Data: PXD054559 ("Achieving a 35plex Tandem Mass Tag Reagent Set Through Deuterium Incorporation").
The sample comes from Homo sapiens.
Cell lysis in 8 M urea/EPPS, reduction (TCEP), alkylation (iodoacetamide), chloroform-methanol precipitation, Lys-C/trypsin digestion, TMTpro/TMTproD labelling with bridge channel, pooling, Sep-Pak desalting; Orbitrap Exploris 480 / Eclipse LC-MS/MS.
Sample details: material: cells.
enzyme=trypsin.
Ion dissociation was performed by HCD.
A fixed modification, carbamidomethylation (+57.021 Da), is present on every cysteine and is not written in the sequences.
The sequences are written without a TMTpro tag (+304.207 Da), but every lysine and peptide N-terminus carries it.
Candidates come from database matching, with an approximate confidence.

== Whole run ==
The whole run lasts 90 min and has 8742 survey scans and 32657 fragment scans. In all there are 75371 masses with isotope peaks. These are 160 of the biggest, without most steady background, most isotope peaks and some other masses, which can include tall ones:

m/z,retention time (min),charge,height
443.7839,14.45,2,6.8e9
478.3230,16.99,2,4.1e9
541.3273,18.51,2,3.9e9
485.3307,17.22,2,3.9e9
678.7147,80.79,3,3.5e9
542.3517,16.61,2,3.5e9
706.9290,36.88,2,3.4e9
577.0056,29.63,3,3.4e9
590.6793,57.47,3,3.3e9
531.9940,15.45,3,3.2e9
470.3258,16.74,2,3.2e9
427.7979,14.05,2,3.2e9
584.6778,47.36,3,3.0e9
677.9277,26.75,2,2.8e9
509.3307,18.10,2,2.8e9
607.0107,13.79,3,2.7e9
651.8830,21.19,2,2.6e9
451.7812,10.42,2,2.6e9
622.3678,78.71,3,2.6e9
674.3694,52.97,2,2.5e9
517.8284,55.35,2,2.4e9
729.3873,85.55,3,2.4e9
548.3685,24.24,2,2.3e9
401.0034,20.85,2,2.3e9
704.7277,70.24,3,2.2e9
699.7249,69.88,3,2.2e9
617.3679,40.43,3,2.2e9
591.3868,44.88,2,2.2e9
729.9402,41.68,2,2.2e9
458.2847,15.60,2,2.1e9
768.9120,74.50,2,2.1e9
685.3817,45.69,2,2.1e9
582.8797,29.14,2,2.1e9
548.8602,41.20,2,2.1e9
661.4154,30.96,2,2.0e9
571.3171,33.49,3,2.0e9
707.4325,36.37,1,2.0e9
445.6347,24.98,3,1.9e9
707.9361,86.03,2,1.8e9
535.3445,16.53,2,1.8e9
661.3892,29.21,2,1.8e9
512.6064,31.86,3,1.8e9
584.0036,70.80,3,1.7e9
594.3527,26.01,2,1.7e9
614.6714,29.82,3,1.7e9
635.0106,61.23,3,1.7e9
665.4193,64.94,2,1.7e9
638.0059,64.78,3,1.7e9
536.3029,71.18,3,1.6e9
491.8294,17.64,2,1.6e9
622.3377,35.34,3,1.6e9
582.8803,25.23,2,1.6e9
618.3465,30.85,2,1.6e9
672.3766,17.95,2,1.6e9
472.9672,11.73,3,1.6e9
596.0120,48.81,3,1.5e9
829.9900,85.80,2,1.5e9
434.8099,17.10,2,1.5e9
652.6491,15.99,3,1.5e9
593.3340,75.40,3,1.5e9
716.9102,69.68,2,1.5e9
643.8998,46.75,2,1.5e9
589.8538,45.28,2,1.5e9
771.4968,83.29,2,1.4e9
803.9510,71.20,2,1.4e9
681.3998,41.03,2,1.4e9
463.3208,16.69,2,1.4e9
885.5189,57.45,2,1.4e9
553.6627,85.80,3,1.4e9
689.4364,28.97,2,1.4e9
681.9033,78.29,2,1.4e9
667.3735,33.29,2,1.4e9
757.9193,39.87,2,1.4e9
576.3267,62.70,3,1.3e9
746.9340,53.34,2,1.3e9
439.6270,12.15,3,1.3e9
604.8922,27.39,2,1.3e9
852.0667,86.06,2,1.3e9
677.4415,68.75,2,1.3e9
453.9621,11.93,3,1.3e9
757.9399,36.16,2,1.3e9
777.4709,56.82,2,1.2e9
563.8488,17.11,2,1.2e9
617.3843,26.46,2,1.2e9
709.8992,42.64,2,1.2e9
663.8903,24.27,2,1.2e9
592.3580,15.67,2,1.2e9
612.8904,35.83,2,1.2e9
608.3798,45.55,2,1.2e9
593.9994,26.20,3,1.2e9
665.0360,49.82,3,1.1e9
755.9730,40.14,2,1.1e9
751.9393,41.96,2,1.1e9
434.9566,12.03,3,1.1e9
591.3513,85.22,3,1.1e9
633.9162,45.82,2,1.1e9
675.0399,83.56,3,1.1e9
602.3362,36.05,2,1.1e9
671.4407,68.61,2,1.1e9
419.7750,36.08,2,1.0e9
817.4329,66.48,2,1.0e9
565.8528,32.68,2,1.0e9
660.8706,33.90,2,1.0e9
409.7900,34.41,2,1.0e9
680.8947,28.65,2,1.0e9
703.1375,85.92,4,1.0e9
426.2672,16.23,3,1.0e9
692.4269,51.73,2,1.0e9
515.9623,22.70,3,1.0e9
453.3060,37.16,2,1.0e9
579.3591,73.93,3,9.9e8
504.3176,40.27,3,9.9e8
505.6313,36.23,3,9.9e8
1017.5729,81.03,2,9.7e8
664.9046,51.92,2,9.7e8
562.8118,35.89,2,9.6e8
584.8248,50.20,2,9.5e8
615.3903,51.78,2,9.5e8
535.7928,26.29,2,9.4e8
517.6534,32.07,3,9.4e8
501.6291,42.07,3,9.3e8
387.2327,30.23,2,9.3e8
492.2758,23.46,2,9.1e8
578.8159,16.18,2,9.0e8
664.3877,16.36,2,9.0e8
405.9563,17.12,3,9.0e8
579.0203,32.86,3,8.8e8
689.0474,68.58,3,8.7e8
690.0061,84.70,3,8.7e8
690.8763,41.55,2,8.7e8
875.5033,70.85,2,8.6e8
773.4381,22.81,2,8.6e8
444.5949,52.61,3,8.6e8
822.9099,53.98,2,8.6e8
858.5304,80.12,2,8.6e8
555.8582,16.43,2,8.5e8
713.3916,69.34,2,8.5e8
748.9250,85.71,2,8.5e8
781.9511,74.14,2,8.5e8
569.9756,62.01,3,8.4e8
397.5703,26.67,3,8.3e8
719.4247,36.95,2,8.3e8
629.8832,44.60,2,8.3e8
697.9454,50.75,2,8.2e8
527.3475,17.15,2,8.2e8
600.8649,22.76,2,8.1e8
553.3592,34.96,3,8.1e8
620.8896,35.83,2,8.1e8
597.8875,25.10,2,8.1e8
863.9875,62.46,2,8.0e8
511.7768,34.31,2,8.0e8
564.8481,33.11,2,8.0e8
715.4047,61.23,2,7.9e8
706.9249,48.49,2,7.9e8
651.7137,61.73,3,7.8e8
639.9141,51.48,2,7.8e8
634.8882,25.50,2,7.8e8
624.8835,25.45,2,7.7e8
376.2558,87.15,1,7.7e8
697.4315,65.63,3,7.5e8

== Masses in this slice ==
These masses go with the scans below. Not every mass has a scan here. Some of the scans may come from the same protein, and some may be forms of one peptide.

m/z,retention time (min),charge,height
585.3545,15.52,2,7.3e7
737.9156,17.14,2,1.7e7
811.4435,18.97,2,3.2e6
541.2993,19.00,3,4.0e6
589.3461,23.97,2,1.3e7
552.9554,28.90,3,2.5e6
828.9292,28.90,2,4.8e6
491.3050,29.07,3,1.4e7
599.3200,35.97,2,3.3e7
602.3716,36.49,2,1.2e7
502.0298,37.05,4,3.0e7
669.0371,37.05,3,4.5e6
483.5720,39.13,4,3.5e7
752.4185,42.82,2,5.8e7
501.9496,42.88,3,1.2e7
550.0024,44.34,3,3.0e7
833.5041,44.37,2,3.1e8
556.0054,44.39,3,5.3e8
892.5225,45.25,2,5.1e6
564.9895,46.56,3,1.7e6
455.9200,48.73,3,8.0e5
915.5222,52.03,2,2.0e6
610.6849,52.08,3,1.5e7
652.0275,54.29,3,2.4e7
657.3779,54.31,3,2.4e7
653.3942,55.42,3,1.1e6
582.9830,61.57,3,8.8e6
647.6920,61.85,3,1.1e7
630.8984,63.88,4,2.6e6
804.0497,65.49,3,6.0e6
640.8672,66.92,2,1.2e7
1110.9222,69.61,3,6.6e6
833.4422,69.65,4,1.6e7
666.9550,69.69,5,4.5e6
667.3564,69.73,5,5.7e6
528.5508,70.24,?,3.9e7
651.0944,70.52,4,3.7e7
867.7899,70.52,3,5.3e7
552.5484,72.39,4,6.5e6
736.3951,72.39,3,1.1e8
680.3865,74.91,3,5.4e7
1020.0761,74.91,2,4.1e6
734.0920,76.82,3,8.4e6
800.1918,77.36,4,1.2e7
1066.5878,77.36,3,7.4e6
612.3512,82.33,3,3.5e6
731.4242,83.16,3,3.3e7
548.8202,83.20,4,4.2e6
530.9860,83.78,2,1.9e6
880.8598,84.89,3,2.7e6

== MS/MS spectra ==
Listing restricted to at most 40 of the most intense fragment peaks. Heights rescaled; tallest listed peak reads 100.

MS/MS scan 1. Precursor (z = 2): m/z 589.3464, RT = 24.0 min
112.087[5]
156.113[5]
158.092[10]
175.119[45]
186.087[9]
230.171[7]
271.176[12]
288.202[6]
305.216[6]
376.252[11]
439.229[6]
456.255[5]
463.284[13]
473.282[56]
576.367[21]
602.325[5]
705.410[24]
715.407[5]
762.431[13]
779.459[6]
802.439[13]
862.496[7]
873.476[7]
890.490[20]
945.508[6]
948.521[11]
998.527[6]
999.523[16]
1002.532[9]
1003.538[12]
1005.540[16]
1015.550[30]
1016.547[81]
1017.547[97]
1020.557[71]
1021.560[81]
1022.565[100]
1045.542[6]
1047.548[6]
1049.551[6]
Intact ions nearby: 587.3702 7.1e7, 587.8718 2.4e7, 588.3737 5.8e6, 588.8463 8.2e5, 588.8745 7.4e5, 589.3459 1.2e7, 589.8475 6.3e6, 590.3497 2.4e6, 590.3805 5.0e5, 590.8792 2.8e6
Assigned peaks: y1 = 175.119, y2 = 288.202, y4 = 473.282, y5 = 602.325, y6 = 715.407, y7 = 802.439, b1 = 376.252, b2 = 463.284, b3 = 576.367, b4 = 705.410, b5 = 762.431, b6 = 890.490, y1-NH3 = 158.092, y2-NH3 = 271.176, y4-NH3 = 456.255, a6 = 862.496, immonium R-NH3 = 112.087, intact tag = 305.216
Putative peptide: ASLEGQLR
Confidence in the match: 99%
Lower-ranked matches: none found
Source protein: Rab GTPase-binding effector protein 2 (RABEP2, Q9H5N1)

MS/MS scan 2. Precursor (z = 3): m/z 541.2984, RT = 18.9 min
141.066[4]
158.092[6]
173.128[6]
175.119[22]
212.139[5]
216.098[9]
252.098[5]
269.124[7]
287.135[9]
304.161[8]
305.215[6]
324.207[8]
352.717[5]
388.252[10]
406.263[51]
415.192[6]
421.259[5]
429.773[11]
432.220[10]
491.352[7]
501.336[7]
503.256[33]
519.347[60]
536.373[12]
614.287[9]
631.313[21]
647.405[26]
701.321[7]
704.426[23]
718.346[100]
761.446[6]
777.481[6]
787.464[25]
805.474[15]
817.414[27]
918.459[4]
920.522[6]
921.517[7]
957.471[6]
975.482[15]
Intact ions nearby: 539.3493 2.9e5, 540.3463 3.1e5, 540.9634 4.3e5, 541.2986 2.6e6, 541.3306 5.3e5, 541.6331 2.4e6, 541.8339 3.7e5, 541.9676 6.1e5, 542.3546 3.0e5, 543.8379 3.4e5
Assigned peaks: y1 = 175.119, y2 = 304.161, y3 = 432.220, y4 = 503.256, y5 = 631.313, y6 = 718.346, y7 = 817.414, y8 = 918.459, y9 = 975.482, b1 = 406.263, b2 = 519.347, b3 = 647.405, b4 = 704.426, b5 = 805.474, y1-NH3 = 158.092, y2-NH3 = 287.135, y3-NH3 = 415.192, y5-NH3 = 614.287, y6-NH3 = 701.321, y9-H2O = 957.471, b2-H2O = 501.336, b5-H2O = 787.464, a2 = 491.352, a5 = 777.481, internal SQ = 216.098, intact tag = 305.215
Putative peptide: TLQGTVSQAQER
Confidence in the match: 99%
Lower-ranked matches: none found
Source protein: Rab GTPase-binding effector protein 2 (RABEP2, Q9H5N1)

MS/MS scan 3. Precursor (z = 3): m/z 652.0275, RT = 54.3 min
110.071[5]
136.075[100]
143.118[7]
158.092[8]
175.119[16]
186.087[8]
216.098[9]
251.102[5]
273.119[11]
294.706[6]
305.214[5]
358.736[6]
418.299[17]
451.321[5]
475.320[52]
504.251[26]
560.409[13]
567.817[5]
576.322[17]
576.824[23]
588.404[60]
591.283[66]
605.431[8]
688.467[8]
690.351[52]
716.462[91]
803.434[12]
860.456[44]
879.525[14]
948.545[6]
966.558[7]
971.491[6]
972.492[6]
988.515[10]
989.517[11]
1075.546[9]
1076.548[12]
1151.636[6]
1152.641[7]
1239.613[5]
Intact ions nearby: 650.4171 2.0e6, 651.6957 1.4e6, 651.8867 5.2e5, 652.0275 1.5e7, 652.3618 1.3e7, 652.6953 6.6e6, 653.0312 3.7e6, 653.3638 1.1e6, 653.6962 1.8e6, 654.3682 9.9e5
Assigned peaks: y1 = 175.119, y5 = 504.251, y6 = 591.283, y7 = 690.351, y8 = 803.434, y9 = 860.456, y10 = 988.515, y11 = 1075.546, b1 = 418.299, b2 = 475.320, b3 = 588.404, b4 = 716.462, b5 = 879.525, b6 = 966.558, b8 = 1151.636, y1-NH3 = 158.092, y10-NH3 = 971.491, b6-H2O = 948.545, a3 = 560.409, a4 = 688.467, internal QG = 186.087, internal SQ = 216.098, internal YS = 251.102, internal SQG = 273.119, immonium Y = 136.075, intact tag = 305.214, y10-NH3 iso1 = 972.492, y10 iso1 = 989.517, y11 iso1 = 1076.548, b8 iso1 = 1152.641
Putative peptide: LGLQYSQGLVSGSNAR
Confidence in the match: 99%
Lower-ranked matches: none found
Source protein: Translation initiation factor eIF2B subunit delta (EIF2B4, Q9UI10)

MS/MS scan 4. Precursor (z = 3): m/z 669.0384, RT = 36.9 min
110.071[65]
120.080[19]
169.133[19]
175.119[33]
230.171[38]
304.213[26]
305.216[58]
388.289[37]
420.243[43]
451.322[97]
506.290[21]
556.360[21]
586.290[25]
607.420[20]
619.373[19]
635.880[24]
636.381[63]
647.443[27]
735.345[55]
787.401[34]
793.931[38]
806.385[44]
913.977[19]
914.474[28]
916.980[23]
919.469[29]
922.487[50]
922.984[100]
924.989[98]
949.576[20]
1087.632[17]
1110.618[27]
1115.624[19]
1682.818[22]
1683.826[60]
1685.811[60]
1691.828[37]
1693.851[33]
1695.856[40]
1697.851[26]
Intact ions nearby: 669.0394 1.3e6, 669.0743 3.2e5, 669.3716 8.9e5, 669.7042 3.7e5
Assigned peaks: y1 = 451.322, y2 = 607.420, y2²⁺ = 304.213, y5 = 949.576, y8²⁺ = 635.880, b1 = 420.243, b4 = 735.345, b5 = 806.385, b6 = 919.469, immonium H = 110.071, intact tag = 305.216
Putative peptide: DAEDALHNLDRK
Confidence in the match: 99%
Lower-ranked matches: none found
Source protein: Serine/arginine-rich splicing factor 10 (SRSF10, O75494)

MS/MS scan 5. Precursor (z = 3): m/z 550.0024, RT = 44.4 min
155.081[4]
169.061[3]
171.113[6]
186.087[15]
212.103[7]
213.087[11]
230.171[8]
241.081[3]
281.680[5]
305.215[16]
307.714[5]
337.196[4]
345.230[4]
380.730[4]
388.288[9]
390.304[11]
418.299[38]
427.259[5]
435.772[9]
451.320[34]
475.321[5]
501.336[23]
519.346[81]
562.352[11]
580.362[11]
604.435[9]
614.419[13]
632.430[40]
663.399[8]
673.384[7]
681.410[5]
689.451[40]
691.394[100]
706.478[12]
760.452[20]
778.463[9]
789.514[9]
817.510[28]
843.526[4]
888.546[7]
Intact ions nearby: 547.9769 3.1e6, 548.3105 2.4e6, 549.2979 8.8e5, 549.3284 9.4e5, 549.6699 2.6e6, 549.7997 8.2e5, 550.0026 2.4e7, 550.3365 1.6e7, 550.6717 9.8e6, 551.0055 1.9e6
Assigned peaks: nothing assigned
Putative peptide: unknown

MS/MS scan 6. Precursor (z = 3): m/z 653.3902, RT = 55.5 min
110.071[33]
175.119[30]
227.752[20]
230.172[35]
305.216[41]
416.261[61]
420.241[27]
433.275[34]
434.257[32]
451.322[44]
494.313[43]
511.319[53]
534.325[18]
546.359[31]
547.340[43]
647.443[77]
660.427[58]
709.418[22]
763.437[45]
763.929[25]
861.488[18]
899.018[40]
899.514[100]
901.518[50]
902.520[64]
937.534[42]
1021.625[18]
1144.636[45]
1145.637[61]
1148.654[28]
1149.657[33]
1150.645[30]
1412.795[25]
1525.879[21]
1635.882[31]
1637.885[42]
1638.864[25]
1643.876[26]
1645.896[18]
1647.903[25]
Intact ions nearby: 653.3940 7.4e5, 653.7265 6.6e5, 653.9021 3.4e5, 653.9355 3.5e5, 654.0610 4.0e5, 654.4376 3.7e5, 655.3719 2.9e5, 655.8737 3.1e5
Assigned peaks: y1 = 451.322, y6 = 1021.625, y6²⁺ = 511.319, y9 = 1412.795, y10 = 1525.879, y10²⁺ = 763.437, b1 = 433.275, b2 = 546.359, b3 = 709.418, b5 = 937.534, intact tag = 305.216
Putative peptide: QLYLDVESVRK
Confidence in the match: 98%
Lower-ranked matches: none found
Source protein: ELMO domain-containing protein 2 (ELMOD2, Q8IZ81)

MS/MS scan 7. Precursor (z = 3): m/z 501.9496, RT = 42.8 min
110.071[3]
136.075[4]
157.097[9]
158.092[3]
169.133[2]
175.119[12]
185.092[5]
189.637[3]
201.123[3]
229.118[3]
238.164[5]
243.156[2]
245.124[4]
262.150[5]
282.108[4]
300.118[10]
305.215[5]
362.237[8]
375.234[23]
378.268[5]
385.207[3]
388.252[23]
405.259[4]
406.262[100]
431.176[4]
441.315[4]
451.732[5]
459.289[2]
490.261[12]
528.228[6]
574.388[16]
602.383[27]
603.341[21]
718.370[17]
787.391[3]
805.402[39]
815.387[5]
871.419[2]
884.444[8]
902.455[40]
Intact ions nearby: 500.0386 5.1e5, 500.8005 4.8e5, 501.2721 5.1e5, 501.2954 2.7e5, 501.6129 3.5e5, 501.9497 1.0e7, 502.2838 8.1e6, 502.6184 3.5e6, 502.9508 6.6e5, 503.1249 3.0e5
Assigned peaks: y1 = 175.119, y2 = 262.150, y3 = 375.234, y4 = 490.261, y5 = 603.341, y6 = 718.370, y7 = 805.402, y8 = 902.455, y8²⁺ = 451.732, b1 = 406.262, b3 = 602.383, y1-NH3 = 158.092, y2-NH3 = 245.124, y7-H2O = 787.391, y8-H2O = 884.444, a1 = 378.268, a3 = 574.388, internal PS-CO = 157.097, internal PS = 185.092, internal IS = 201.123, internal DI = 229.118, internal PSD-H2O = 282.108, internal PSD = 300.118, internal SDID = 431.176, internal PSDID = 528.228, intact tag = 305.215
Putative peptide: TPVPSDIDISR
Confidence in the match: 99%
Lower-ranked matches: none found
Source protein: C-1-tetrahydrofolate synthase, cytoplasmic (MTHFD1, P11586)

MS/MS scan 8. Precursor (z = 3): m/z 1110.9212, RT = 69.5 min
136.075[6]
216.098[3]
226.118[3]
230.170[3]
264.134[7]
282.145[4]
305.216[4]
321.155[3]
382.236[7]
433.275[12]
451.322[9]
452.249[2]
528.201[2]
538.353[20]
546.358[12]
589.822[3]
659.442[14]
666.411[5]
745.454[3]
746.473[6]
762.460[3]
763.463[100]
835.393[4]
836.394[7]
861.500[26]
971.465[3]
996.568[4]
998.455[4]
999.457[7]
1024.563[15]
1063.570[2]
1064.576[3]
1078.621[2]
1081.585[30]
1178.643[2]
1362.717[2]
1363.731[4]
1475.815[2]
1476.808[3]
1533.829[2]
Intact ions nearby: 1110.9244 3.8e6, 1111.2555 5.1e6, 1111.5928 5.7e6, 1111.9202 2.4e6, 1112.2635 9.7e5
Assigned peaks: y1 = 451.322, y2 = 538.353, y3 = 666.411, y4 = 763.463, y4²⁺ = 382.236, b1 = 433.275, b2 = 546.358, b3 = 659.442, b4 = 746.473, b5 = 861.500, b6 = 1024.563, b7 = 1081.585, b8 = 1178.643, b10 = 1362.717, b11 = 1475.815, y4-H2O = 745.454, b7-H2O = 1063.570, a6 = 996.568, internal SQ = 216.098, internal PQ = 226.118, internal PPS-H2O = 264.134, internal PPS = 282.145, internal PPSLG = 452.249, immonium Y = 136.075, intact tag = 305.216, b7-H2O iso1 = 1064.576, b10 iso1 = 1363.731, b11 iso1 = 1476.808
Putative peptide: QLLSDYGPPSLGYTQGTGNSQVPQSK
Confidence in the match: 99%
Lower-ranked matches: none found
Source protein: Cyclin-dependent kinase 2-associated protein 1 (CDK2AP1, O14519)

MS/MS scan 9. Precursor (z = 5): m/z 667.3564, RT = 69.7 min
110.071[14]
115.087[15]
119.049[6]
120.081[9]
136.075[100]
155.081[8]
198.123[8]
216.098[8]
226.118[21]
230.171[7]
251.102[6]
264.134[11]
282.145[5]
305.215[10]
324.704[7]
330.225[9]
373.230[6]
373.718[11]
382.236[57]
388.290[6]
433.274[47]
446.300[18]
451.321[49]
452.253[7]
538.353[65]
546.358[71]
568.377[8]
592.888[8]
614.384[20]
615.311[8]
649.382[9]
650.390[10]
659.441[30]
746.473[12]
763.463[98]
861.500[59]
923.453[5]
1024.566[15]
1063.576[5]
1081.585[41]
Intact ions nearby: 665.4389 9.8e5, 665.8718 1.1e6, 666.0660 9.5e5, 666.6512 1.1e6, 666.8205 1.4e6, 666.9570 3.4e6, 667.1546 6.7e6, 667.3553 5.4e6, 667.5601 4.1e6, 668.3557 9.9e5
Assigned peaks: y1 = 451.321, y2 = 538.353, y4 = 763.463, y4²⁺ = 382.236, b1 = 433.274, b2 = 546.358, b3 = 659.441, b4 = 746.473, b5 = 861.500, b6 = 1024.566, b7 = 1081.585, y3-NH3 = 649.382, y3-H2O²⁺ = 324.704, y4-H2O²⁺ = 373.230, y4-NH3²⁺ = 373.718, b7-H2O = 1063.576, internal GP = 155.081, internal PQ-CO = 198.123, internal SQ = 216.098, internal PQ = 226.118, internal PPS-H2O = 264.134, internal PPS = 282.145, internal PPSLG = 452.253, internal PPSLGY = 615.311, immonium Y = 136.075, intact tag = 305.215, y3-NH3 iso1 = 650.390
Putative peptide: QLLSDYGPPSLGYTQGTGNSQVPQSK selected as M+2
Confidence in the match: 85%
Lower-ranked matches: none found
Source protein: Cyclin-dependent kinase 2-associated protein 1 (CDK2AP1, O14519)

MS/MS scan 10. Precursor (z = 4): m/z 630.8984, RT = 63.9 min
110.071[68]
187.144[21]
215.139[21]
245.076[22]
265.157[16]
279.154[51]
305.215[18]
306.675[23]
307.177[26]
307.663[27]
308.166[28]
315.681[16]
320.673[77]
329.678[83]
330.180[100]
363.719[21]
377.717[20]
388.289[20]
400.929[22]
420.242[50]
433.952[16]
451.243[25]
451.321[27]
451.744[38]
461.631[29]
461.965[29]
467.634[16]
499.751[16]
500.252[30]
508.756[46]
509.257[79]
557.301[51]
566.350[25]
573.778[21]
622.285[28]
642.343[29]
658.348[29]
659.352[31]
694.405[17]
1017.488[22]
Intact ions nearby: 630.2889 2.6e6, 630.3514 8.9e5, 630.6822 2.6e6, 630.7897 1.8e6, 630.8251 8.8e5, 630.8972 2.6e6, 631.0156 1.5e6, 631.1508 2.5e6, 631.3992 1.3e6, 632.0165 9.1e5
Assigned peaks: y1 = 451.321, y2 = 566.350, y3 = 694.405, b5³⁺ = 400.929, b6³⁺ = 433.952, b7³⁺ = 467.634, immonium H = 110.071, intact tag = 305.215
Putative peptide: LNVHKVTVLTLQDK
Confidence in the match: 90%
Lower-ranked matches: none found
Source protein: SUMO-activating enzyme subunit 2 (UBA2, Q9UBT2)

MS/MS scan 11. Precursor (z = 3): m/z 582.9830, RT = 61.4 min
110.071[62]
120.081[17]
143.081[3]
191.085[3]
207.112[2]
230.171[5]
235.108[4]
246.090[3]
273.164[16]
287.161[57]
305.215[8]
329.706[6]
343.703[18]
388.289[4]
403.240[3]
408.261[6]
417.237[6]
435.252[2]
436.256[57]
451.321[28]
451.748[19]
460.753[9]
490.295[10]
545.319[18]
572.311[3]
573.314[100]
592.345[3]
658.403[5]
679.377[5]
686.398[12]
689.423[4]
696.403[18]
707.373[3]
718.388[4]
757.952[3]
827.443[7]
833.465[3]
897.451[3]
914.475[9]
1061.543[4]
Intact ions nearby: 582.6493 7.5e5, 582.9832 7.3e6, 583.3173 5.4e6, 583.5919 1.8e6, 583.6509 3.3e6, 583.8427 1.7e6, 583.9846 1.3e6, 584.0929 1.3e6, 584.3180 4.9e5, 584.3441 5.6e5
Assigned peaks: y1 = 451.321, y3 = 696.403, y4 = 827.443, y5 = 914.475, y6 = 1061.543, b1 = 436.256, b2 = 573.314, b2²⁺ = 287.161, b3 = 686.398, b3²⁺ = 343.703, b4 = 833.465, b4²⁺ = 417.237, b5²⁺ = 460.753, y3-NH3 = 679.377, y5-NH3 = 897.451, b5-H2O²⁺ = 451.748, a1 = 408.261, a2 = 545.319, a3 = 658.403, internal FS-CO = 207.112, internal FS = 235.108, internal MN = 246.090, immonium H = 110.071, immonium F = 120.081, intact tag = 305.215
Putative peptide: MHIFSMNMK
Confidence in the match: 99%
Lower-ranked matches: none found
Source protein: SUMO-activating enzyme subunit 2 (UBA2, Q9UBT2)

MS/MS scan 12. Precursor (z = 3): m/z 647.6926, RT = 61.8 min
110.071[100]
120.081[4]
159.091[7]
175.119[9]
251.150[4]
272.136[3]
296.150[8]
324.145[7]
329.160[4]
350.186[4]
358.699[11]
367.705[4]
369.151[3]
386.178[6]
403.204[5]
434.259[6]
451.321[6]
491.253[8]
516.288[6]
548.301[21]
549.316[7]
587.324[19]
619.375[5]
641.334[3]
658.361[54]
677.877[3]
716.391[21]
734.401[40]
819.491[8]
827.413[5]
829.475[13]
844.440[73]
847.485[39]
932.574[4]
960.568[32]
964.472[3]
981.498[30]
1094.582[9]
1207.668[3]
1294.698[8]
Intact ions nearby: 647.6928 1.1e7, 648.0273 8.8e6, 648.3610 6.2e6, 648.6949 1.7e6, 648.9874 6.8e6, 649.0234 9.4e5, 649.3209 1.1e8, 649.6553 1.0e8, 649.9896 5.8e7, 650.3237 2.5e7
Assigned peaks: y1 = 175.119, y3 = 403.204, y4 = 516.288, y5 = 587.324, y6 = 658.361, y7 = 844.440, y8 = 981.498, y8²⁺ = 491.253, y9 = 1094.582, y10 = 1207.668, y11 = 1294.698, b1 = 434.259, b2 = 548.301, b4 = 734.401, b5 = 847.485, b6 = 960.568, b7²⁺ = 549.316, b9²⁺ = 677.877, y2-NH3 = 272.136, y3-NH3 = 386.178, y6-NH3 = 641.334, y7-NH3 = 827.413, y8-NH3 = 964.472, b4-H2O = 716.391, b5-H2O = 829.475, a3 = 619.375, a5 = 819.491, a6 = 932.574, internal LH = 251.150, internal HW-CO = 296.150, internal HW = 324.145, internal WAA = 329.160, immonium H = 110.071, immonium W = 159.091
Putative peptide: ENVSLLHWAAINNR
Confidence in the match: 99%
Lower-ranked matches: none found
Source protein: Palmitoyltransferase ZDHHC13 (ZDHHC13, Q8IUH4)

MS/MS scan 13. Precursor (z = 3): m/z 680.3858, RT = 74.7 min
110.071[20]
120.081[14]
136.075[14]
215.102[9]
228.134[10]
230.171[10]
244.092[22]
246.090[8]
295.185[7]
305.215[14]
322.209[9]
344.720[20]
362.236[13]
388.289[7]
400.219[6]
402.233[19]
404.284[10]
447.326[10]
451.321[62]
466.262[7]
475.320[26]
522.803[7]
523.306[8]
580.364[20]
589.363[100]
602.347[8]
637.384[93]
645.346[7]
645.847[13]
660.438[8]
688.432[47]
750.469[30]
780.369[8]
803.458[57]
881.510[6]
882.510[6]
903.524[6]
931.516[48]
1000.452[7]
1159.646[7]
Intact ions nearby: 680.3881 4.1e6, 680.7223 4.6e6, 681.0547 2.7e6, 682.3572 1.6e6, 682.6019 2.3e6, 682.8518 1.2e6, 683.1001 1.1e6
Assigned peaks: y1 = 451.321, y2 = 580.364, y3 = 637.384, y4 = 750.469, y5 = 881.510, b1 = 362.236, b2 = 475.320, b3 = 589.363, b4 = 688.432, b5 = 803.458, b6 = 931.516, a2 = 447.326, a4 = 660.438, a6 = 903.524, internal VD = 215.102, internal LN = 228.134, internal DQ = 244.092, internal NM = 246.090, intact tag = 305.215, y5 iso1 = 882.510
Putative peptide: GLNVDQLNMLGEK
Confidence in the match: 99%
Lower-ranked matches: none found
Source protein: Signal transducer and activator of transcription 1-alpha/beta (STAT1, P42224)

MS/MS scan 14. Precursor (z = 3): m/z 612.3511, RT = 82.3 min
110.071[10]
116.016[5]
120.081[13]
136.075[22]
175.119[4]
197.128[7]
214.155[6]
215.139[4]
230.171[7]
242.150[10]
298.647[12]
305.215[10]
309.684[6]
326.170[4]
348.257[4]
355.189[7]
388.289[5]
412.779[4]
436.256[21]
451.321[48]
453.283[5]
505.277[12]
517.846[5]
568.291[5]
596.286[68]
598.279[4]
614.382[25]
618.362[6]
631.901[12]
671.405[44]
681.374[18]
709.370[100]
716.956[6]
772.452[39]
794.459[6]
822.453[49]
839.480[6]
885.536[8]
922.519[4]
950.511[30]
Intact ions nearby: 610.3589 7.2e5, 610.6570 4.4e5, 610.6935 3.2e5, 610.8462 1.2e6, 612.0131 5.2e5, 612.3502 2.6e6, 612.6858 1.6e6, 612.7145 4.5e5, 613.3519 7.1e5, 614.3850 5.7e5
Assigned peaks: y1 = 451.321, y2 = 614.382, y3 = 671.405, y4 = 772.452, y5 = 885.536, b1 = 436.256, b2 = 596.286, b3 = 709.370, b4 = 822.453, b5 = 950.511, a2 = 568.291, a3 = 681.374, a4 = 794.459, a5 = 922.519, internal IT-H2O = 197.128, internal LQ-CO = 214.155, internal IT = 215.139, internal LQ = 242.150, immonium Y = 136.075, intact tag = 305.215
Putative peptide: MCLLQITGYK
Confidence in the match: 99%
Lower-ranked matches: none found
Source protein: ELMO domain-containing protein 2 (ELMOD2, Q8IZ81)

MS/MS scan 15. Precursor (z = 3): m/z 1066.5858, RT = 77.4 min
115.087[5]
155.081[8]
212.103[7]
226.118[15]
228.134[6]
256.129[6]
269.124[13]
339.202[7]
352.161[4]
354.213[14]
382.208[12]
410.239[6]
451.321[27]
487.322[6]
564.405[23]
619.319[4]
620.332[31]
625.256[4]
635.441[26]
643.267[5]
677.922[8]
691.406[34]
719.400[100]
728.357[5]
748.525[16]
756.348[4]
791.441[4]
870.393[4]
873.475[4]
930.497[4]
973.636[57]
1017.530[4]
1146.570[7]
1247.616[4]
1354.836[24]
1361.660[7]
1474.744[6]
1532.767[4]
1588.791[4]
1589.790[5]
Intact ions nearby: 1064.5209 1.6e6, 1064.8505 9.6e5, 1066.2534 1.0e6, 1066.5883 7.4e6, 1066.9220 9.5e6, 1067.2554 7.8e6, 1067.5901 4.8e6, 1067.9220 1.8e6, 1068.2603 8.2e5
Assigned peaks: y1 = 451.321, y2 = 564.405, y3 = 635.441, y4 = 748.525, y6 = 973.636, y6²⁺ = 487.322, y11 = 1354.836, y11²⁺ = 677.922, b5 = 620.332, b6 = 719.400, b8 = 873.475, b9 = 930.497, b10 = 1017.530, b11 = 1146.570, b12 = 1247.616, b14 = 1361.660, b15 = 1474.744, b17 = 1588.791, a6 = 691.406, internal PG = 155.081, internal PGG = 212.103, internal PQ = 226.118, internal GGL = 228.134, internal PGT = 256.129, internal GGPG = 269.124, internal LPQ = 339.202, internal PGGGL = 382.208, internal PQLA = 410.239, b17 iso1 = 1589.790
Putative peptide: GSGGGVPGGSETGGLGGPGTPGGGLPQLALK
Confidence in the match: 99%
Lower-ranked matches: none found
Source protein: Peroxisomal membrane protein 11B (PEX11B, O96011)

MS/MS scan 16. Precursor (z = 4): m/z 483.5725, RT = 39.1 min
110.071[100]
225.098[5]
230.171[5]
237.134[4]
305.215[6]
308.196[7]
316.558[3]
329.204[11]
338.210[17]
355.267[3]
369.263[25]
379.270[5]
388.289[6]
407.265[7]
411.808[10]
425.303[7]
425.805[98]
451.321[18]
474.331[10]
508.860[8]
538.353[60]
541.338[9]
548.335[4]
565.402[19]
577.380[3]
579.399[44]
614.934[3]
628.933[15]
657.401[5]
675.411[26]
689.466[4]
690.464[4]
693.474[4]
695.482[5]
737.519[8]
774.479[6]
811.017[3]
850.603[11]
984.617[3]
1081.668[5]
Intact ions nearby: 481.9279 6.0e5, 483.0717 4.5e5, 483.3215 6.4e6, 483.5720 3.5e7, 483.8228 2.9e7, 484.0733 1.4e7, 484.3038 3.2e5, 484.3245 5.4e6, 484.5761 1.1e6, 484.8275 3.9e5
Assigned peaks: y1 = 451.321, y2 = 538.353, y3 = 675.411, y3²⁺ = 338.210, y4 = 774.479, y6 = 984.617, y7 = 1081.668, y7²⁺ = 541.338, b1 = 737.519, b1²⁺ = 369.263, b2 = 850.603, b2²⁺ = 425.805, b3²⁺ = 474.331, b5²⁺ = 579.399, b6²⁺ = 628.933, y3-H2O = 657.401, y3-H2O²⁺ = 329.204, internal HS = 225.098, internal VH = 237.134, internal IPP = 308.196, internal PPLV = 407.265, immonium H = 110.071, intact tag = 305.215
Putative peptide: KIPPLVHSK
Confidence in the match: 99%
Lower-ranked matches: none found
Source protein: Centrosomal protein of 170 kDa (CEP170, Q5SW79) (or a close relative)

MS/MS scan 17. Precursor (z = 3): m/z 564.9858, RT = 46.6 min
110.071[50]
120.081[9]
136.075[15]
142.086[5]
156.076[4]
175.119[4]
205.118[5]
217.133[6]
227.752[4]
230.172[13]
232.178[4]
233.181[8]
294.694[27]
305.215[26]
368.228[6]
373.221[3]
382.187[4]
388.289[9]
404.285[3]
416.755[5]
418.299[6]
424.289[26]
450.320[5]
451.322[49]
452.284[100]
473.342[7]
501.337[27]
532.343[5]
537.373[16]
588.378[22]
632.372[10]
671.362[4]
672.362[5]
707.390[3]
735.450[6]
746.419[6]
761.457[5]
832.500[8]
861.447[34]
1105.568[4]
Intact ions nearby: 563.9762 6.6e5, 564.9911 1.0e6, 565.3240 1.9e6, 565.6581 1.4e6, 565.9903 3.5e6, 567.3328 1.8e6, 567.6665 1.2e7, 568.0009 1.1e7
Assigned peaks: y1 = 451.322, y2 = 588.378, y2²⁺ = 294.694, y3 = 735.450, y3²⁺ = 368.228, y4 = 832.500, y4²⁺ = 416.755, b2 = 501.337, b3 = 632.372, b4 = 746.419, b5 = 861.447, b7 = 1105.568, a2 = 473.342, internal PFH = 382.187, immonium H = 110.071, immonium F = 120.081, intact tag = 305.215
Putative peptide: PVMNDPFHK
Confidence in the match: 99%
Lower-ranked matches: none found
Source protein: Glutamate-rich protein 5 (ERICH5, Q6P6B1)

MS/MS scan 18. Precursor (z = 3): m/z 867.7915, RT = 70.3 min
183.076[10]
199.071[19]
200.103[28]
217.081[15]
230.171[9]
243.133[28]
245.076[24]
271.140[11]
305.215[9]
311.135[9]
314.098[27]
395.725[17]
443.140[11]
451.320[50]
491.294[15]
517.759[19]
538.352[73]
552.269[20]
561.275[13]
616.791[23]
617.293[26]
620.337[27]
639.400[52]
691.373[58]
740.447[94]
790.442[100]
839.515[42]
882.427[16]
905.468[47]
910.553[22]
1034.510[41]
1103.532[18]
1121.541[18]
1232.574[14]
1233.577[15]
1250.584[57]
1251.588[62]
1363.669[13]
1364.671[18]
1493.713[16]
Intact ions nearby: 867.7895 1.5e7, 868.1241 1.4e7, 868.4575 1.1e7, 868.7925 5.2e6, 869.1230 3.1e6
Assigned peaks: y1 = 451.320, y2 = 538.352, y3 = 639.400, y4 = 740.447, y5 = 839.515, y6 = 910.553, b1 = 491.294, b2 = 620.337, b3 = 691.373, b4 = 790.442, b5 = 905.468, b6 = 1034.510, b7 = 1121.541, b8 = 1250.584, b9 = 1363.669, b7-H2O = 1103.532, b8-H2O = 1232.574, internal ES-H2O = 199.071, internal AQ = 200.103, internal ES = 217.081, internal EL = 243.133, internal DE = 245.076, internal AQA = 271.140, intact tag = 305.215, b8-H2O iso1 = 1233.577, b8 iso1 = 1251.588, b9 iso1 = 1364.671
Putative peptide: WEAVDESELEAQAVTTSK
Confidence in the match: 99%
Lower-ranked matches: none found
Source protein: U2 snRNP-associated SURP motif-containing protein (U2SURP, O15042)

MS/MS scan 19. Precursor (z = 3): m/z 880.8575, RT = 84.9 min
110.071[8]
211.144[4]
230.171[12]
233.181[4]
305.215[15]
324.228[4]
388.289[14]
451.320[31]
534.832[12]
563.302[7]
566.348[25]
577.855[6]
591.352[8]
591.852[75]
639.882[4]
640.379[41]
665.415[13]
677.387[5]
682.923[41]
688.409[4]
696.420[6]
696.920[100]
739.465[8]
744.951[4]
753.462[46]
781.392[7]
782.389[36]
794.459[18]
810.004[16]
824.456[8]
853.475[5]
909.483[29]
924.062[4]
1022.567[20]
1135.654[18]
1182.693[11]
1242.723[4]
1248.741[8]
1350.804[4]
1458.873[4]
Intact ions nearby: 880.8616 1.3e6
Assigned peaks: y1 = 451.320, y2 = 566.348, y3 = 665.415, y4 = 794.459, y5 = 909.483, y6 = 1022.567, y7 = 1135.654, y8 = 1248.741, y10 = 1458.873, b4²⁺ = 534.832, b5 = 1182.693, b5²⁺ = 591.852, b6²⁺ = 640.379, b7²⁺ = 696.920, b8²⁺ = 753.462, b9²⁺ = 810.004, b11²⁺ = 924.062, b7-NH3²⁺ = 688.409, b8-NH3²⁺ = 744.951, internal PL = 211.144, internal PLI = 324.228, intact tag = 305.215
Putative peptide: TKTENPLILIDEVDK
Confidence in the match: 99%
Lower-ranked matches: none found
Source protein: Lon protease homolog, mitochondrial (LONP1, P36776)

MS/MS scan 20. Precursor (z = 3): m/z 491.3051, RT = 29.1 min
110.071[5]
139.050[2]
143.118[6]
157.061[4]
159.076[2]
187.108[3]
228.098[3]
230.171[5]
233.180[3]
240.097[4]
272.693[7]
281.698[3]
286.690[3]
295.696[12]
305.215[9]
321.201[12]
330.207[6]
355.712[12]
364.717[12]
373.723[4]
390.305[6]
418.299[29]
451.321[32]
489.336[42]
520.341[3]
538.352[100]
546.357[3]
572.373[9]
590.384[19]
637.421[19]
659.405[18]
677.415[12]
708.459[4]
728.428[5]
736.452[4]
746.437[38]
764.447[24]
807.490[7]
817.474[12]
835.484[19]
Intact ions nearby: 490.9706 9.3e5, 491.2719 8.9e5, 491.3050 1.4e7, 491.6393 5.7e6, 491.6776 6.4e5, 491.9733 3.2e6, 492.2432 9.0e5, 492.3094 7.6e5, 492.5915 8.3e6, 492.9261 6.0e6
Assigned peaks: y1 = 451.321, b1 = 418.299, b2 = 489.336, b3 = 590.384, y2-NH3²⁺ = 295.696, b3-H2O = 572.373, a1 = 390.305, p²⁺ = 736.452, intact tag = 305.215
Putative peptide: LATQM(+15.99)RK
Confidence in the match: 40%
Lower-ranked matches: none found
Source protein: Integrin beta-3 (ITGB3, P05106), if the peptide is right

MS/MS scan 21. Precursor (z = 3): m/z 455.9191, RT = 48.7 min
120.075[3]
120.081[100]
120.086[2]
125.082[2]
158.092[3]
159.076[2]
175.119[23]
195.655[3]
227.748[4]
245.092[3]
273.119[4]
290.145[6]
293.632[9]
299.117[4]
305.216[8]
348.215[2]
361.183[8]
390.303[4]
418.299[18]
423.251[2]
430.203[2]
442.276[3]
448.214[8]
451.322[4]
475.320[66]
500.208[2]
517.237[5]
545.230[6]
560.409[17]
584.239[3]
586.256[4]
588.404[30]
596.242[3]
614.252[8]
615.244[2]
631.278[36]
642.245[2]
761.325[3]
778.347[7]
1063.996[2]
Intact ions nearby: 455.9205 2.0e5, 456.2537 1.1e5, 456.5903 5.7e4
Assigned peaks: y1 = 175.119, y2 = 290.145, y3 = 361.183, y4 = 448.214, y5 = 517.237, y6 = 631.278, y7 = 778.347, b1 = 418.299, b2 = 475.320, b3 = 588.404, y1-NH3 = 158.092, y2-NH3 = 273.119, y4-H2O = 430.203, y5-NH3 = 500.208, y6-NH3 = 614.252, y7-NH3 = 761.325, a1 = 390.303, a3 = 560.409, internal SA = 159.076, immonium F = 120.081, intact tag = 305.216
Putative peptide: IGLFNS(-18.01)SADR
Confidence in the match: 80%
Lower-ranked matches: IGLFNSS(-18.01)ADR - 10%
Source protein: Glycogen [starch] synthase, muscle (GYS1, P13807)

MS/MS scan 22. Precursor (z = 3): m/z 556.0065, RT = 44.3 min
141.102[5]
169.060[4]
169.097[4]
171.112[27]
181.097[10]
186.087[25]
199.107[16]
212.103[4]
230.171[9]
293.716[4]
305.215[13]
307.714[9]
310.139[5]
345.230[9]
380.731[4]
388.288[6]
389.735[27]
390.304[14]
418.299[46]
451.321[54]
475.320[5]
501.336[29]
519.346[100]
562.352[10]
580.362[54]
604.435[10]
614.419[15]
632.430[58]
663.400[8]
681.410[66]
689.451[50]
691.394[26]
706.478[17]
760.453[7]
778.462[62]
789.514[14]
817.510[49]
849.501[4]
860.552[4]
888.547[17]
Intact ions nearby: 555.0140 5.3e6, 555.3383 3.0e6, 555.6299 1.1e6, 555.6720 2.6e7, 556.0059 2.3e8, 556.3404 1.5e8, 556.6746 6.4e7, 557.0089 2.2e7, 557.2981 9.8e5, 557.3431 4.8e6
Assigned peaks: y1 = 451.321, y2 = 580.362, y3 = 681.410, y4 = 778.462, y4²⁺ = 389.735, y5 = 849.501, b1 = 418.299, b2 = 519.346, b3 = 632.430, b4 = 689.451, b5 = 817.510, b6 = 888.547, y2-H2O = 562.352, y3-H2O = 663.400, y4-H2O = 760.453, y4-H2O²⁺ = 380.731, b2-H2O = 501.336, b3-H2O = 614.419, a1 = 390.304, a3 = 604.435, a5 = 789.514, a6 = 860.552, internal AP-CO = 141.102, internal AP = 169.097, internal IG = 171.112, internal PT-H2O = 181.097, internal GQ = 186.087, internal PT = 199.107, intact tag = 305.215
Putative peptide: ITIGQAPTEK
Confidence in the match: 99%
Lower-ranked matches: none found
Source protein: C-1-tetrahydrofolate synthase, cytoplasmic (MTHFD1, P11586)

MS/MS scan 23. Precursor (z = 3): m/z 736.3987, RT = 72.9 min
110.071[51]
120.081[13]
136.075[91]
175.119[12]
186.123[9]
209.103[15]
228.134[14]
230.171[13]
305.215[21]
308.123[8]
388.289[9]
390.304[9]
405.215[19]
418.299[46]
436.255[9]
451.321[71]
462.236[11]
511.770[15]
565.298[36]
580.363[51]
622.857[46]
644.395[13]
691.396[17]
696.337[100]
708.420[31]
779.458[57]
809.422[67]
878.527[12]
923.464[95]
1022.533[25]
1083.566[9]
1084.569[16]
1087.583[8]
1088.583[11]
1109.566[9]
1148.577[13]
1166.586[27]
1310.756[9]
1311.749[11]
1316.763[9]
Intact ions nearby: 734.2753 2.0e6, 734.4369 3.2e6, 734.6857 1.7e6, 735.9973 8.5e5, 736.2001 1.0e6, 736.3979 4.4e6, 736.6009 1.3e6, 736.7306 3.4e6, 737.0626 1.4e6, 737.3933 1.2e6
Assigned peaks: y1 = 451.321, y2 = 580.363, y3 = 708.420, y4 = 779.458, y5 = 878.527, b1 = 436.255, b2 = 565.298, b3 = 696.337, b4 = 809.422, b5 = 923.464, b6 = 1022.533, b7 = 1109.566, b8 = 1166.586, y3-NH3 = 691.396, b8-H2O = 1148.577, internal IN = 228.134, internal SGY = 308.123, internal YVAQ = 462.236, immonium Y = 136.075, intact tag = 305.215
Putative peptide: MEMINVSGYVAQEK
Confidence in the match: 99%
Lower-ranked matches: none found
Source protein: Lon protease homolog, mitochondrial (LONP1, P36776)

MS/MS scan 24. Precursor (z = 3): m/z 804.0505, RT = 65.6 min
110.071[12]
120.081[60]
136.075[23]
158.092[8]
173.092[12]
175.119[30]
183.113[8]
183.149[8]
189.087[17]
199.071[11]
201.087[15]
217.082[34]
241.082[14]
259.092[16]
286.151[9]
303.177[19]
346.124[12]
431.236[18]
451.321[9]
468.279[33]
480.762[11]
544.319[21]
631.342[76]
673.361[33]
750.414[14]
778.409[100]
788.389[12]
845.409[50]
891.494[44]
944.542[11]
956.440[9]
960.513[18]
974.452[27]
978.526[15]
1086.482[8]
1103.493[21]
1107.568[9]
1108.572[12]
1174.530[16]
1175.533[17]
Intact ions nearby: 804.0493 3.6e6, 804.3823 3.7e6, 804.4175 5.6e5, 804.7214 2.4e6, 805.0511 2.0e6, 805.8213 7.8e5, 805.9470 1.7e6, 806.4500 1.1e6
Assigned peaks: y1 = 175.119, y2 = 303.177, y3 = 431.236, y4 = 544.319, y5 = 673.361, y6 = 788.389, y7 = 845.409, y8 = 974.452, y9 = 1103.493, y10 = 1174.530, b1 = 468.279, b2 = 631.342, b3 = 778.409, b4 = 891.494, b5 = 978.526, b6 = 1107.568, y1-NH3 = 158.092, y2-NH3 = 286.151, y8-H2O = 956.440, b5-H2O = 960.513, a3 = 750.414, internal EA-CO = 173.092, internal SE-CO = 189.087, internal SE-H2O = 199.071, internal EA = 201.087, internal SE = 217.082, internal EE-H2O = 241.082, internal EE = 259.092, internal SEE = 346.124, immonium F = 120.081, immonium Y = 136.075, b6 iso1 = 1108.572, y10 iso1 = 1175.533
Putative peptide: YYFLSEEAEEGDELQQR
Confidence in the match: 99%
Lower-ranked matches: none found
Source protein: Protein Hook homolog 2 (HOOK2, Q96ED9)

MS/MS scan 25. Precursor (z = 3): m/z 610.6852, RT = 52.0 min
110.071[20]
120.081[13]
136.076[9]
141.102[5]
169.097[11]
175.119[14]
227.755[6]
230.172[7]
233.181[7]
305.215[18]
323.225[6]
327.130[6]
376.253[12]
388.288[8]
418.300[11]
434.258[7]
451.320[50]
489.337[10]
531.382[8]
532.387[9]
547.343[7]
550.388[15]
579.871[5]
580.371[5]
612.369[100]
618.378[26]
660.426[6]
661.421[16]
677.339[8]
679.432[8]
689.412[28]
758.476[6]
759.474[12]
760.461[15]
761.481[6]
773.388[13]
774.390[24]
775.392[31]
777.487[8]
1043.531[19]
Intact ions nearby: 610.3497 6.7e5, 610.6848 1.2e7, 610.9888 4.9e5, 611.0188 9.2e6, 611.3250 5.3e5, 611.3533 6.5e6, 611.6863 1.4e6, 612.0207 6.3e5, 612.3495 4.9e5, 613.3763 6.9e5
Assigned peaks: y1 = 175.119, y8 = 773.388, b1 = 418.300, b2 = 531.382, b5-H2O = 758.476, intact tag = 305.215
Putative peptide: LLASSPALPSSGAQAR
Confidence in the match: 90%
Lower-ranked matches: none found
Source protein: G2 and S phase-expressed protein 1 (GTSE1, Q9NYZ3)

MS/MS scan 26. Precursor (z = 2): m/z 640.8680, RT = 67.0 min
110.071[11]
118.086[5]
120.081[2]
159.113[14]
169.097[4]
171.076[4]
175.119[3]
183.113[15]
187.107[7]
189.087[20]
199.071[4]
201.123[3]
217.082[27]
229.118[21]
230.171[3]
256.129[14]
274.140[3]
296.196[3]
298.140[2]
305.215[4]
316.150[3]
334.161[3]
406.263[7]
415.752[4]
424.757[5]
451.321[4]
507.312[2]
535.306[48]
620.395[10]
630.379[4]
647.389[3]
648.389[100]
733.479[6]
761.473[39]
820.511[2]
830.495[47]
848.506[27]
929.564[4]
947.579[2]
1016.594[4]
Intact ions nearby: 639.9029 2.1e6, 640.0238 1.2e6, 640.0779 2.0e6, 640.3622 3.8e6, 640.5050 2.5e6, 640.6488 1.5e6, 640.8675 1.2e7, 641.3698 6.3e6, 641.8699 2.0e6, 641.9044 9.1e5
Assigned peaks: y1 = 118.086, y3 = 334.161, b1 = 406.263, b2 = 535.306, b3 = 648.389, b4 = 761.473, b5 = 848.506, b6 = 947.579, y2-H2O = 229.118, y3-H2O = 316.150, b3-H2O = 630.379, b5-H2O = 830.495, b6-H2O = 929.564, b7-H2O = 1016.594, a2 = 507.312, a3 = 620.395, a4 = 733.479, a5 = 820.511, internal SV-CO = 159.113, internal SV-H2O = 169.097, internal IS-H2O = 183.113, internal SV = 187.107, internal SE-CO = 189.087, internal SE-H2O = 199.071, internal IS = 201.123, internal SE = 217.082, internal SVS-H2O = 256.129, internal SVS = 274.140, intact tag = 305.215
Putative peptide: TELISVSEV
Confidence in the match: 99%
Lower-ranked matches: none found
Source protein: Signal transducer and activator of transcription 1-alpha/beta (STAT1, P42224)

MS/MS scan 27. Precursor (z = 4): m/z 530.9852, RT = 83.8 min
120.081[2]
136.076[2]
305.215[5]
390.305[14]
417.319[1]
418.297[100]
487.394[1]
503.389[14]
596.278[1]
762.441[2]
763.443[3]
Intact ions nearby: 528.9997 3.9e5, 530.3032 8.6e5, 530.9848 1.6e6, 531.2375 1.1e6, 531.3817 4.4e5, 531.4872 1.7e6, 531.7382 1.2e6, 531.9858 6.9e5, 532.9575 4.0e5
Assigned peaks: nothing assigned
Putative peptide: no reliable match

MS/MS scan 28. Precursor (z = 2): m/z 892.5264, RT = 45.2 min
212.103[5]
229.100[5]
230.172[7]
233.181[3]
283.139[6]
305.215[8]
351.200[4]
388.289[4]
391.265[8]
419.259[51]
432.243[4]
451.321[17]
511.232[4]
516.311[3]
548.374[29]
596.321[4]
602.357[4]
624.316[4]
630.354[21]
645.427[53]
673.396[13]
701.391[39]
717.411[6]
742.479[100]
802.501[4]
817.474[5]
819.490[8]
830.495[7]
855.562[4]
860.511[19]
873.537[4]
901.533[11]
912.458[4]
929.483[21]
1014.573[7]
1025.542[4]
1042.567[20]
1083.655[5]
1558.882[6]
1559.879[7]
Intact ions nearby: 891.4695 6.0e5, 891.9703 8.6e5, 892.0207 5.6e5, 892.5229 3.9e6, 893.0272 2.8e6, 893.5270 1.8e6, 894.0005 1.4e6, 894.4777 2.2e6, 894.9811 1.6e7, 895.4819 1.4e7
Assigned peaks: y1 = 451.321, y2 = 548.374, y3 = 645.427, y4 = 742.479, y5 = 855.562, y7 = 1083.655, b1 = 419.259, b2 = 516.311, b3 = 630.354, b4 = 701.391, b6 = 929.483, b7 = 1042.567, b6-NH3 = 912.458, b7-NH3 = 1025.542, a1 = 391.265, a3 = 602.357, a4 = 673.396, a7 = 1014.573, internal PN = 212.103, internal PM = 229.100, internal PNA = 283.139, internal PNAPM = 511.232, internal PNAPML = 624.316, intact tag = 305.215
Putative peptide: NPNAPMLPPPK
Confidence in the match: 99%
Lower-ranked matches: none found
Source protein: U2 snRNP-associated SURP motif-containing protein (U2SURP, O15042)

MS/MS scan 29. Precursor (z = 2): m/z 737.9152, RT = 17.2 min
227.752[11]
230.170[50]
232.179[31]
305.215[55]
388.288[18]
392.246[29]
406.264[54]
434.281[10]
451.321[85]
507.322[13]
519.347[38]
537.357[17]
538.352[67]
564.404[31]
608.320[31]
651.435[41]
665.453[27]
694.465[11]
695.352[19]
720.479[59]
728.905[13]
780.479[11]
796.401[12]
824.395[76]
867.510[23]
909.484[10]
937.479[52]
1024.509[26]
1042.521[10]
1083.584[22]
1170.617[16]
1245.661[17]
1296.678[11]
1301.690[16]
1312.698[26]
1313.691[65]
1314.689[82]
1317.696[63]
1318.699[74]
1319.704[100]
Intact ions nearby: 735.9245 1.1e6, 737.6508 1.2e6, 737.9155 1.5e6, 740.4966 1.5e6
Assigned peaks: y1 = 451.321, y2 = 538.352, y3 = 651.435, y4 = 780.479, y5 = 867.510, y7 = 1083.584, b1 = 392.246, b3 = 608.320, b4 = 695.352, b5 = 824.395, b6 = 937.479, b7 = 1024.509, a5 = 796.401, a6 = 909.484, p-H2O²⁺ = 728.905, intact tag = 305.215
Putative peptide: SSESELSK
Confidence in the match: 99%
Lower-ranked matches: none found
Source protein: Centrosomal protein of 170 kDa (CEP170, Q5SW79)

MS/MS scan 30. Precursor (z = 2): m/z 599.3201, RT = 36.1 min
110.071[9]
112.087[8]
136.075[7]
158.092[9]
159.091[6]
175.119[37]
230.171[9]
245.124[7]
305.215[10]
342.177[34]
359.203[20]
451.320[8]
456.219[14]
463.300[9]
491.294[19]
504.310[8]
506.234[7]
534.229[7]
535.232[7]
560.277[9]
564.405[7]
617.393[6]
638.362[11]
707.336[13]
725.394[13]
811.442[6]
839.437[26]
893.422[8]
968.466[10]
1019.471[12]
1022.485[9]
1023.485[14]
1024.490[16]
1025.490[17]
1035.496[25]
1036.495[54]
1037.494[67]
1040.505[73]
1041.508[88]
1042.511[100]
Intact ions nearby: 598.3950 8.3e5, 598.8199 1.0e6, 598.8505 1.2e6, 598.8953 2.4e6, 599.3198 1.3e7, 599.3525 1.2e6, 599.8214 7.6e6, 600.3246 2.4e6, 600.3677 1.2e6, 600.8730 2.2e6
Assigned peaks: y1 = 175.119, y3 = 359.203, y5 = 560.277, b1 = 491.294, b2 = 638.362, b3 = 725.394, b4 = 839.437, y1-NH3 = 158.092, y2-NH3 = 245.124, y3-NH3 = 342.177, y4-NH3 = 456.219, a1 = 463.300, a4 = 811.442, immonium R-NH3 = 112.087, immonium W = 159.091, intact tag = 305.215
Putative peptide: WFSNPSR
Confidence in the match: 99%
Lower-ranked matches: none found
Source protein: Eukaryotic translation initiation factor 4E transporter (EIF4ENIF1, Q9NRA8)

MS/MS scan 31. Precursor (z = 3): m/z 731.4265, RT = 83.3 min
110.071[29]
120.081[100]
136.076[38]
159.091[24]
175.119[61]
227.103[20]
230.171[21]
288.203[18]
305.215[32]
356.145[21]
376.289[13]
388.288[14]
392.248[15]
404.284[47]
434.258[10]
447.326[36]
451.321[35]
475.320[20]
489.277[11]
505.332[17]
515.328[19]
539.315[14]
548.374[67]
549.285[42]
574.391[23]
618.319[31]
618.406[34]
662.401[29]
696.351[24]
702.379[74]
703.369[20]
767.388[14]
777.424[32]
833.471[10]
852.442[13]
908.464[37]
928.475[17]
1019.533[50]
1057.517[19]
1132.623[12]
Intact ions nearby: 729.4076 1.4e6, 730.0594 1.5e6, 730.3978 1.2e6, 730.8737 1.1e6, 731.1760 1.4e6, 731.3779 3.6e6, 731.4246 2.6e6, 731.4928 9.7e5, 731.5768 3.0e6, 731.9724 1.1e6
Assigned peaks: y1 = 451.321, y2 = 548.374, b1 = 404.284, b2 = 475.320, b3 = 574.391, b6 = 833.471, b8 = 1019.533, b9 = 1132.623, a1 = 376.289, a2 = 447.326, immonium W = 159.091, intact tag = 305.215
Putative peptide: VAVGSDADLVIWNPK
Confidence in the match: 99%
Lower-ranked matches: none found
Source protein: Dihydropyrimidinase-related protein 4 (DPYSL4, O14531)

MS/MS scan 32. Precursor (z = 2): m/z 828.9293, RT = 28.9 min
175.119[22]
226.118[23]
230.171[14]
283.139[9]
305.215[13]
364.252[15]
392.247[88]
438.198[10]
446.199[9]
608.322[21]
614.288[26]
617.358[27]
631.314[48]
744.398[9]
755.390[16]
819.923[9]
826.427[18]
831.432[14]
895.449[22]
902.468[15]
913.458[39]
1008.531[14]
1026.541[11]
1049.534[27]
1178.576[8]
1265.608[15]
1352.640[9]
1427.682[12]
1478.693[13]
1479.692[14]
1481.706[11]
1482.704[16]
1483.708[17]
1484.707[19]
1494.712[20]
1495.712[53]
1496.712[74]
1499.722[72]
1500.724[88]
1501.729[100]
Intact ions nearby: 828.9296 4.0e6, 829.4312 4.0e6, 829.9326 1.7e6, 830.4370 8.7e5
Assigned peaks: y1 = 175.119, y6 = 631.314, y7 = 744.398, y8 = 831.432, y9 = 902.468, y10 = 1049.534, y11 = 1178.576, y12 = 1265.608, b1 = 392.247, b3 = 608.322, b4 = 755.390, b5 = 826.427, b6 = 913.458, b7 = 1026.541, y4-NH3 = 446.199, y6-NH3 = 614.288, b6-H2O = 895.449, b7-H2O = 1008.531, a1 = 364.252, p-H2O²⁺ = 819.923, internal PAN = 283.139, intact tag = 305.215
Putative peptide: SSEFASIPANSSR
Confidence in the match: 99%
Lower-ranked matches: none found
Source protein: G2 and S phase-expressed protein 1 (GTSE1, Q9NYZ3)

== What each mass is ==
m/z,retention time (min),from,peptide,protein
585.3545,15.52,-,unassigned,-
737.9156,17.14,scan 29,SSESELSK,CEP170
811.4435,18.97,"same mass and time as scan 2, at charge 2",TLQGTVSQAQER,RABEP2
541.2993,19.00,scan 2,TLQGTVSQAQER,RABEP2
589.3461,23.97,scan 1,ASLEGQLR,RABEP2
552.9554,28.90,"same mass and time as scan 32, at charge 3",SSEFASIPANSSR,GTSE1
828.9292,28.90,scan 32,SSEFASIPANSSR,GTSE1
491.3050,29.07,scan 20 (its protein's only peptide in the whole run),LATQM(+15.99)RK (only a guess),"ITGB3, if the peptide is right (rests on one peptide)"
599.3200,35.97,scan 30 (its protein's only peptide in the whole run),WFSNPSR,EIF4ENIF1 (rests on one peptide)
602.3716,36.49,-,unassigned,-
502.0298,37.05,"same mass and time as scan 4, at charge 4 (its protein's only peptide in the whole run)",DAEDALHNLDRK,SRSF10 (rests on one peptide)
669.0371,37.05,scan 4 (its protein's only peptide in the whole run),DAEDALHNLDRK,SRSF10 (rests on one peptide)
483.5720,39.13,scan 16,KIPPLVHSK,CEP170 (or a close relative)
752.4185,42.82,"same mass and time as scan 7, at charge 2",TPVPSDIDISR,MTHFD1
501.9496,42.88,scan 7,TPVPSDIDISR,MTHFD1
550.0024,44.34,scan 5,unassigned,-
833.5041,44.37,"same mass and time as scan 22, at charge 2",ITIGQAPTEK,MTHFD1
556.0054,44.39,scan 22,ITIGQAPTEK,MTHFD1
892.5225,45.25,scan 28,NPNAPMLPPPK,U2SURP
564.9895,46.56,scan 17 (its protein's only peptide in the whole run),PVMNDPFHK,ERICH5 (rests on one peptide)
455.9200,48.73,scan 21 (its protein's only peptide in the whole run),IGLFNS(-18.01)SADR (site uncertain),GYS1 (rests on one peptide)
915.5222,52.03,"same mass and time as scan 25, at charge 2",LLASSPALPSSGAQAR,GTSE1
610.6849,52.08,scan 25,LLASSPALPSSGAQAR,GTSE1
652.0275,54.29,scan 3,LGLQYSQGLVSGSNAR,EIF2B4
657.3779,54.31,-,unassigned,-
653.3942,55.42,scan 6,QLYLDVESVRK,ELMOD2
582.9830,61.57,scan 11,MHIFSMNMK,UBA2
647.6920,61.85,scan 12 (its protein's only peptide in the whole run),ENVSLLHWAAINNR,ZDHHC13 (rests on one peptide)
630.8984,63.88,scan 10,LNVHKVTVLTLQDK,UBA2
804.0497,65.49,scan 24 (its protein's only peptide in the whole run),YYFLSEEAEEGDELQQR,HOOK2 (rests on one peptide)
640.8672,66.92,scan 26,TELISVSEV,STAT1
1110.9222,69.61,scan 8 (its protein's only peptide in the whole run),QLLSDYGPPSLGYTQGTGNSQVPQSK,CDK2AP1 (rests on one peptide)
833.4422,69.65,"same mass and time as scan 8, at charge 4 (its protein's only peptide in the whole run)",QLLSDYGPPSLGYTQGTGNSQVPQSK,CDK2AP1 (rests on one peptide)
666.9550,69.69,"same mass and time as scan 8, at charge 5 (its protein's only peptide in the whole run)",QLLSDYGPPSLGYTQGTGNSQVPQSK,CDK2AP1 (rests on one peptide)
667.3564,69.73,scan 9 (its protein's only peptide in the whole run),QLLSDYGPPSLGYTQGTGNSQVPQSK selected as M+2,CDK2AP1 (rests on one peptide)
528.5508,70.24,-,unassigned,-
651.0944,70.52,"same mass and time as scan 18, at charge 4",WEAVDESELEAQAVTTSK,U2SURP
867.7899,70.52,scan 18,WEAVDESELEAQAVTTSK,U2SURP
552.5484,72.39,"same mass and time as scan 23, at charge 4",MEMINVSGYVAQEK,LONP1
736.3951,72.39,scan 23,MEMINVSGYVAQEK,LONP1
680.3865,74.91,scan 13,GLNVDQLNMLGEK,STAT1
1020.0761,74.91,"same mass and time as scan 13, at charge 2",GLNVDQLNMLGEK,STAT1
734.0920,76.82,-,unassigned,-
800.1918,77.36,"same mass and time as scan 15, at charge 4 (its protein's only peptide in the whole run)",GSGGGVPGGSETGGLGGPGTPGGGLPQLALK,PEX11B (rests on one peptide)
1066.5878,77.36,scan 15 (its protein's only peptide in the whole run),GSGGGVPGGSETGGLGGPGTPGGGLPQLALK,PEX11B (rests on one peptide)
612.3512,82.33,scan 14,MCLLQITGYK,ELMOD2
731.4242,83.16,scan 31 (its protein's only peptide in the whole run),VAVGSDADLVIWNPK,DPYSL4 (rests on one peptide)
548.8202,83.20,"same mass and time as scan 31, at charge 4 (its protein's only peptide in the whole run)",VAVGSDADLVIWNPK,DPYSL4 (rests on one peptide)
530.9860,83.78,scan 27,unassigned,-
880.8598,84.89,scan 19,TKTENPLILIDEVDK,LONP1

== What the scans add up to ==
- Scans 1 and 2: 2 peptides of Rab GTPase-binding effector protein 2 (RABEP2, Q9H5N1). These scans cover residues 347-358 and 461-468 of its 569 residues.
- Scans 6 and 14: 2 peptides of ELMO domain-containing protein 2 (ELMOD2, Q8IZ81). These scans cover residues 97-117 of its 293 residues.
- Scans 7 and 22: 2 peptides of C-1-tetrahydrofolate synthase, cytoplasmic (MTHFD1, P11586). These scans cover residues 314-324 and 544-553 of its 935 residues.
- Scans 10 and 11: 2 peptides of SUMO-activating enzyme subunit 2 (UBA2, Q9UBT2). These scans cover residues 363-371 and 454-467 of its 640 residues.
- Scans 13 and 26: 2 peptides of Signal transducer and activator of transcription 1-alpha/beta (STAT1, P42224). These scans cover residues 513-525 and 704-712 of its 750 residues.
- Scans 16 and 29: 2 peptides of Centrosomal protein of 170 kDa (CEP170, Q5SW79). These scans cover residues 125-132 and 1367-1375 of its 1584 residues. 1 of the peptides could also come from a close relative.
- Scans 18 and 28: 2 peptides of U2 snRNP-associated SURP motif-containing protein (U2SURP, O15042). These scans cover residues 393-403 and 761-778 of its 1029 residues.
- Scans 19 and 23: 2 peptides of Lon protease homolog, mitochondrial (LONP1, P36776). These scans cover residues 580-594 and 653-666 of its 959 residues.
- Scans 25 and 32: 2 peptides of G2 and S phase-expressed protein 1 (GTSE1, Q9NYZ3). These scans cover residues 183-198 and 353-365 of its 739 residues.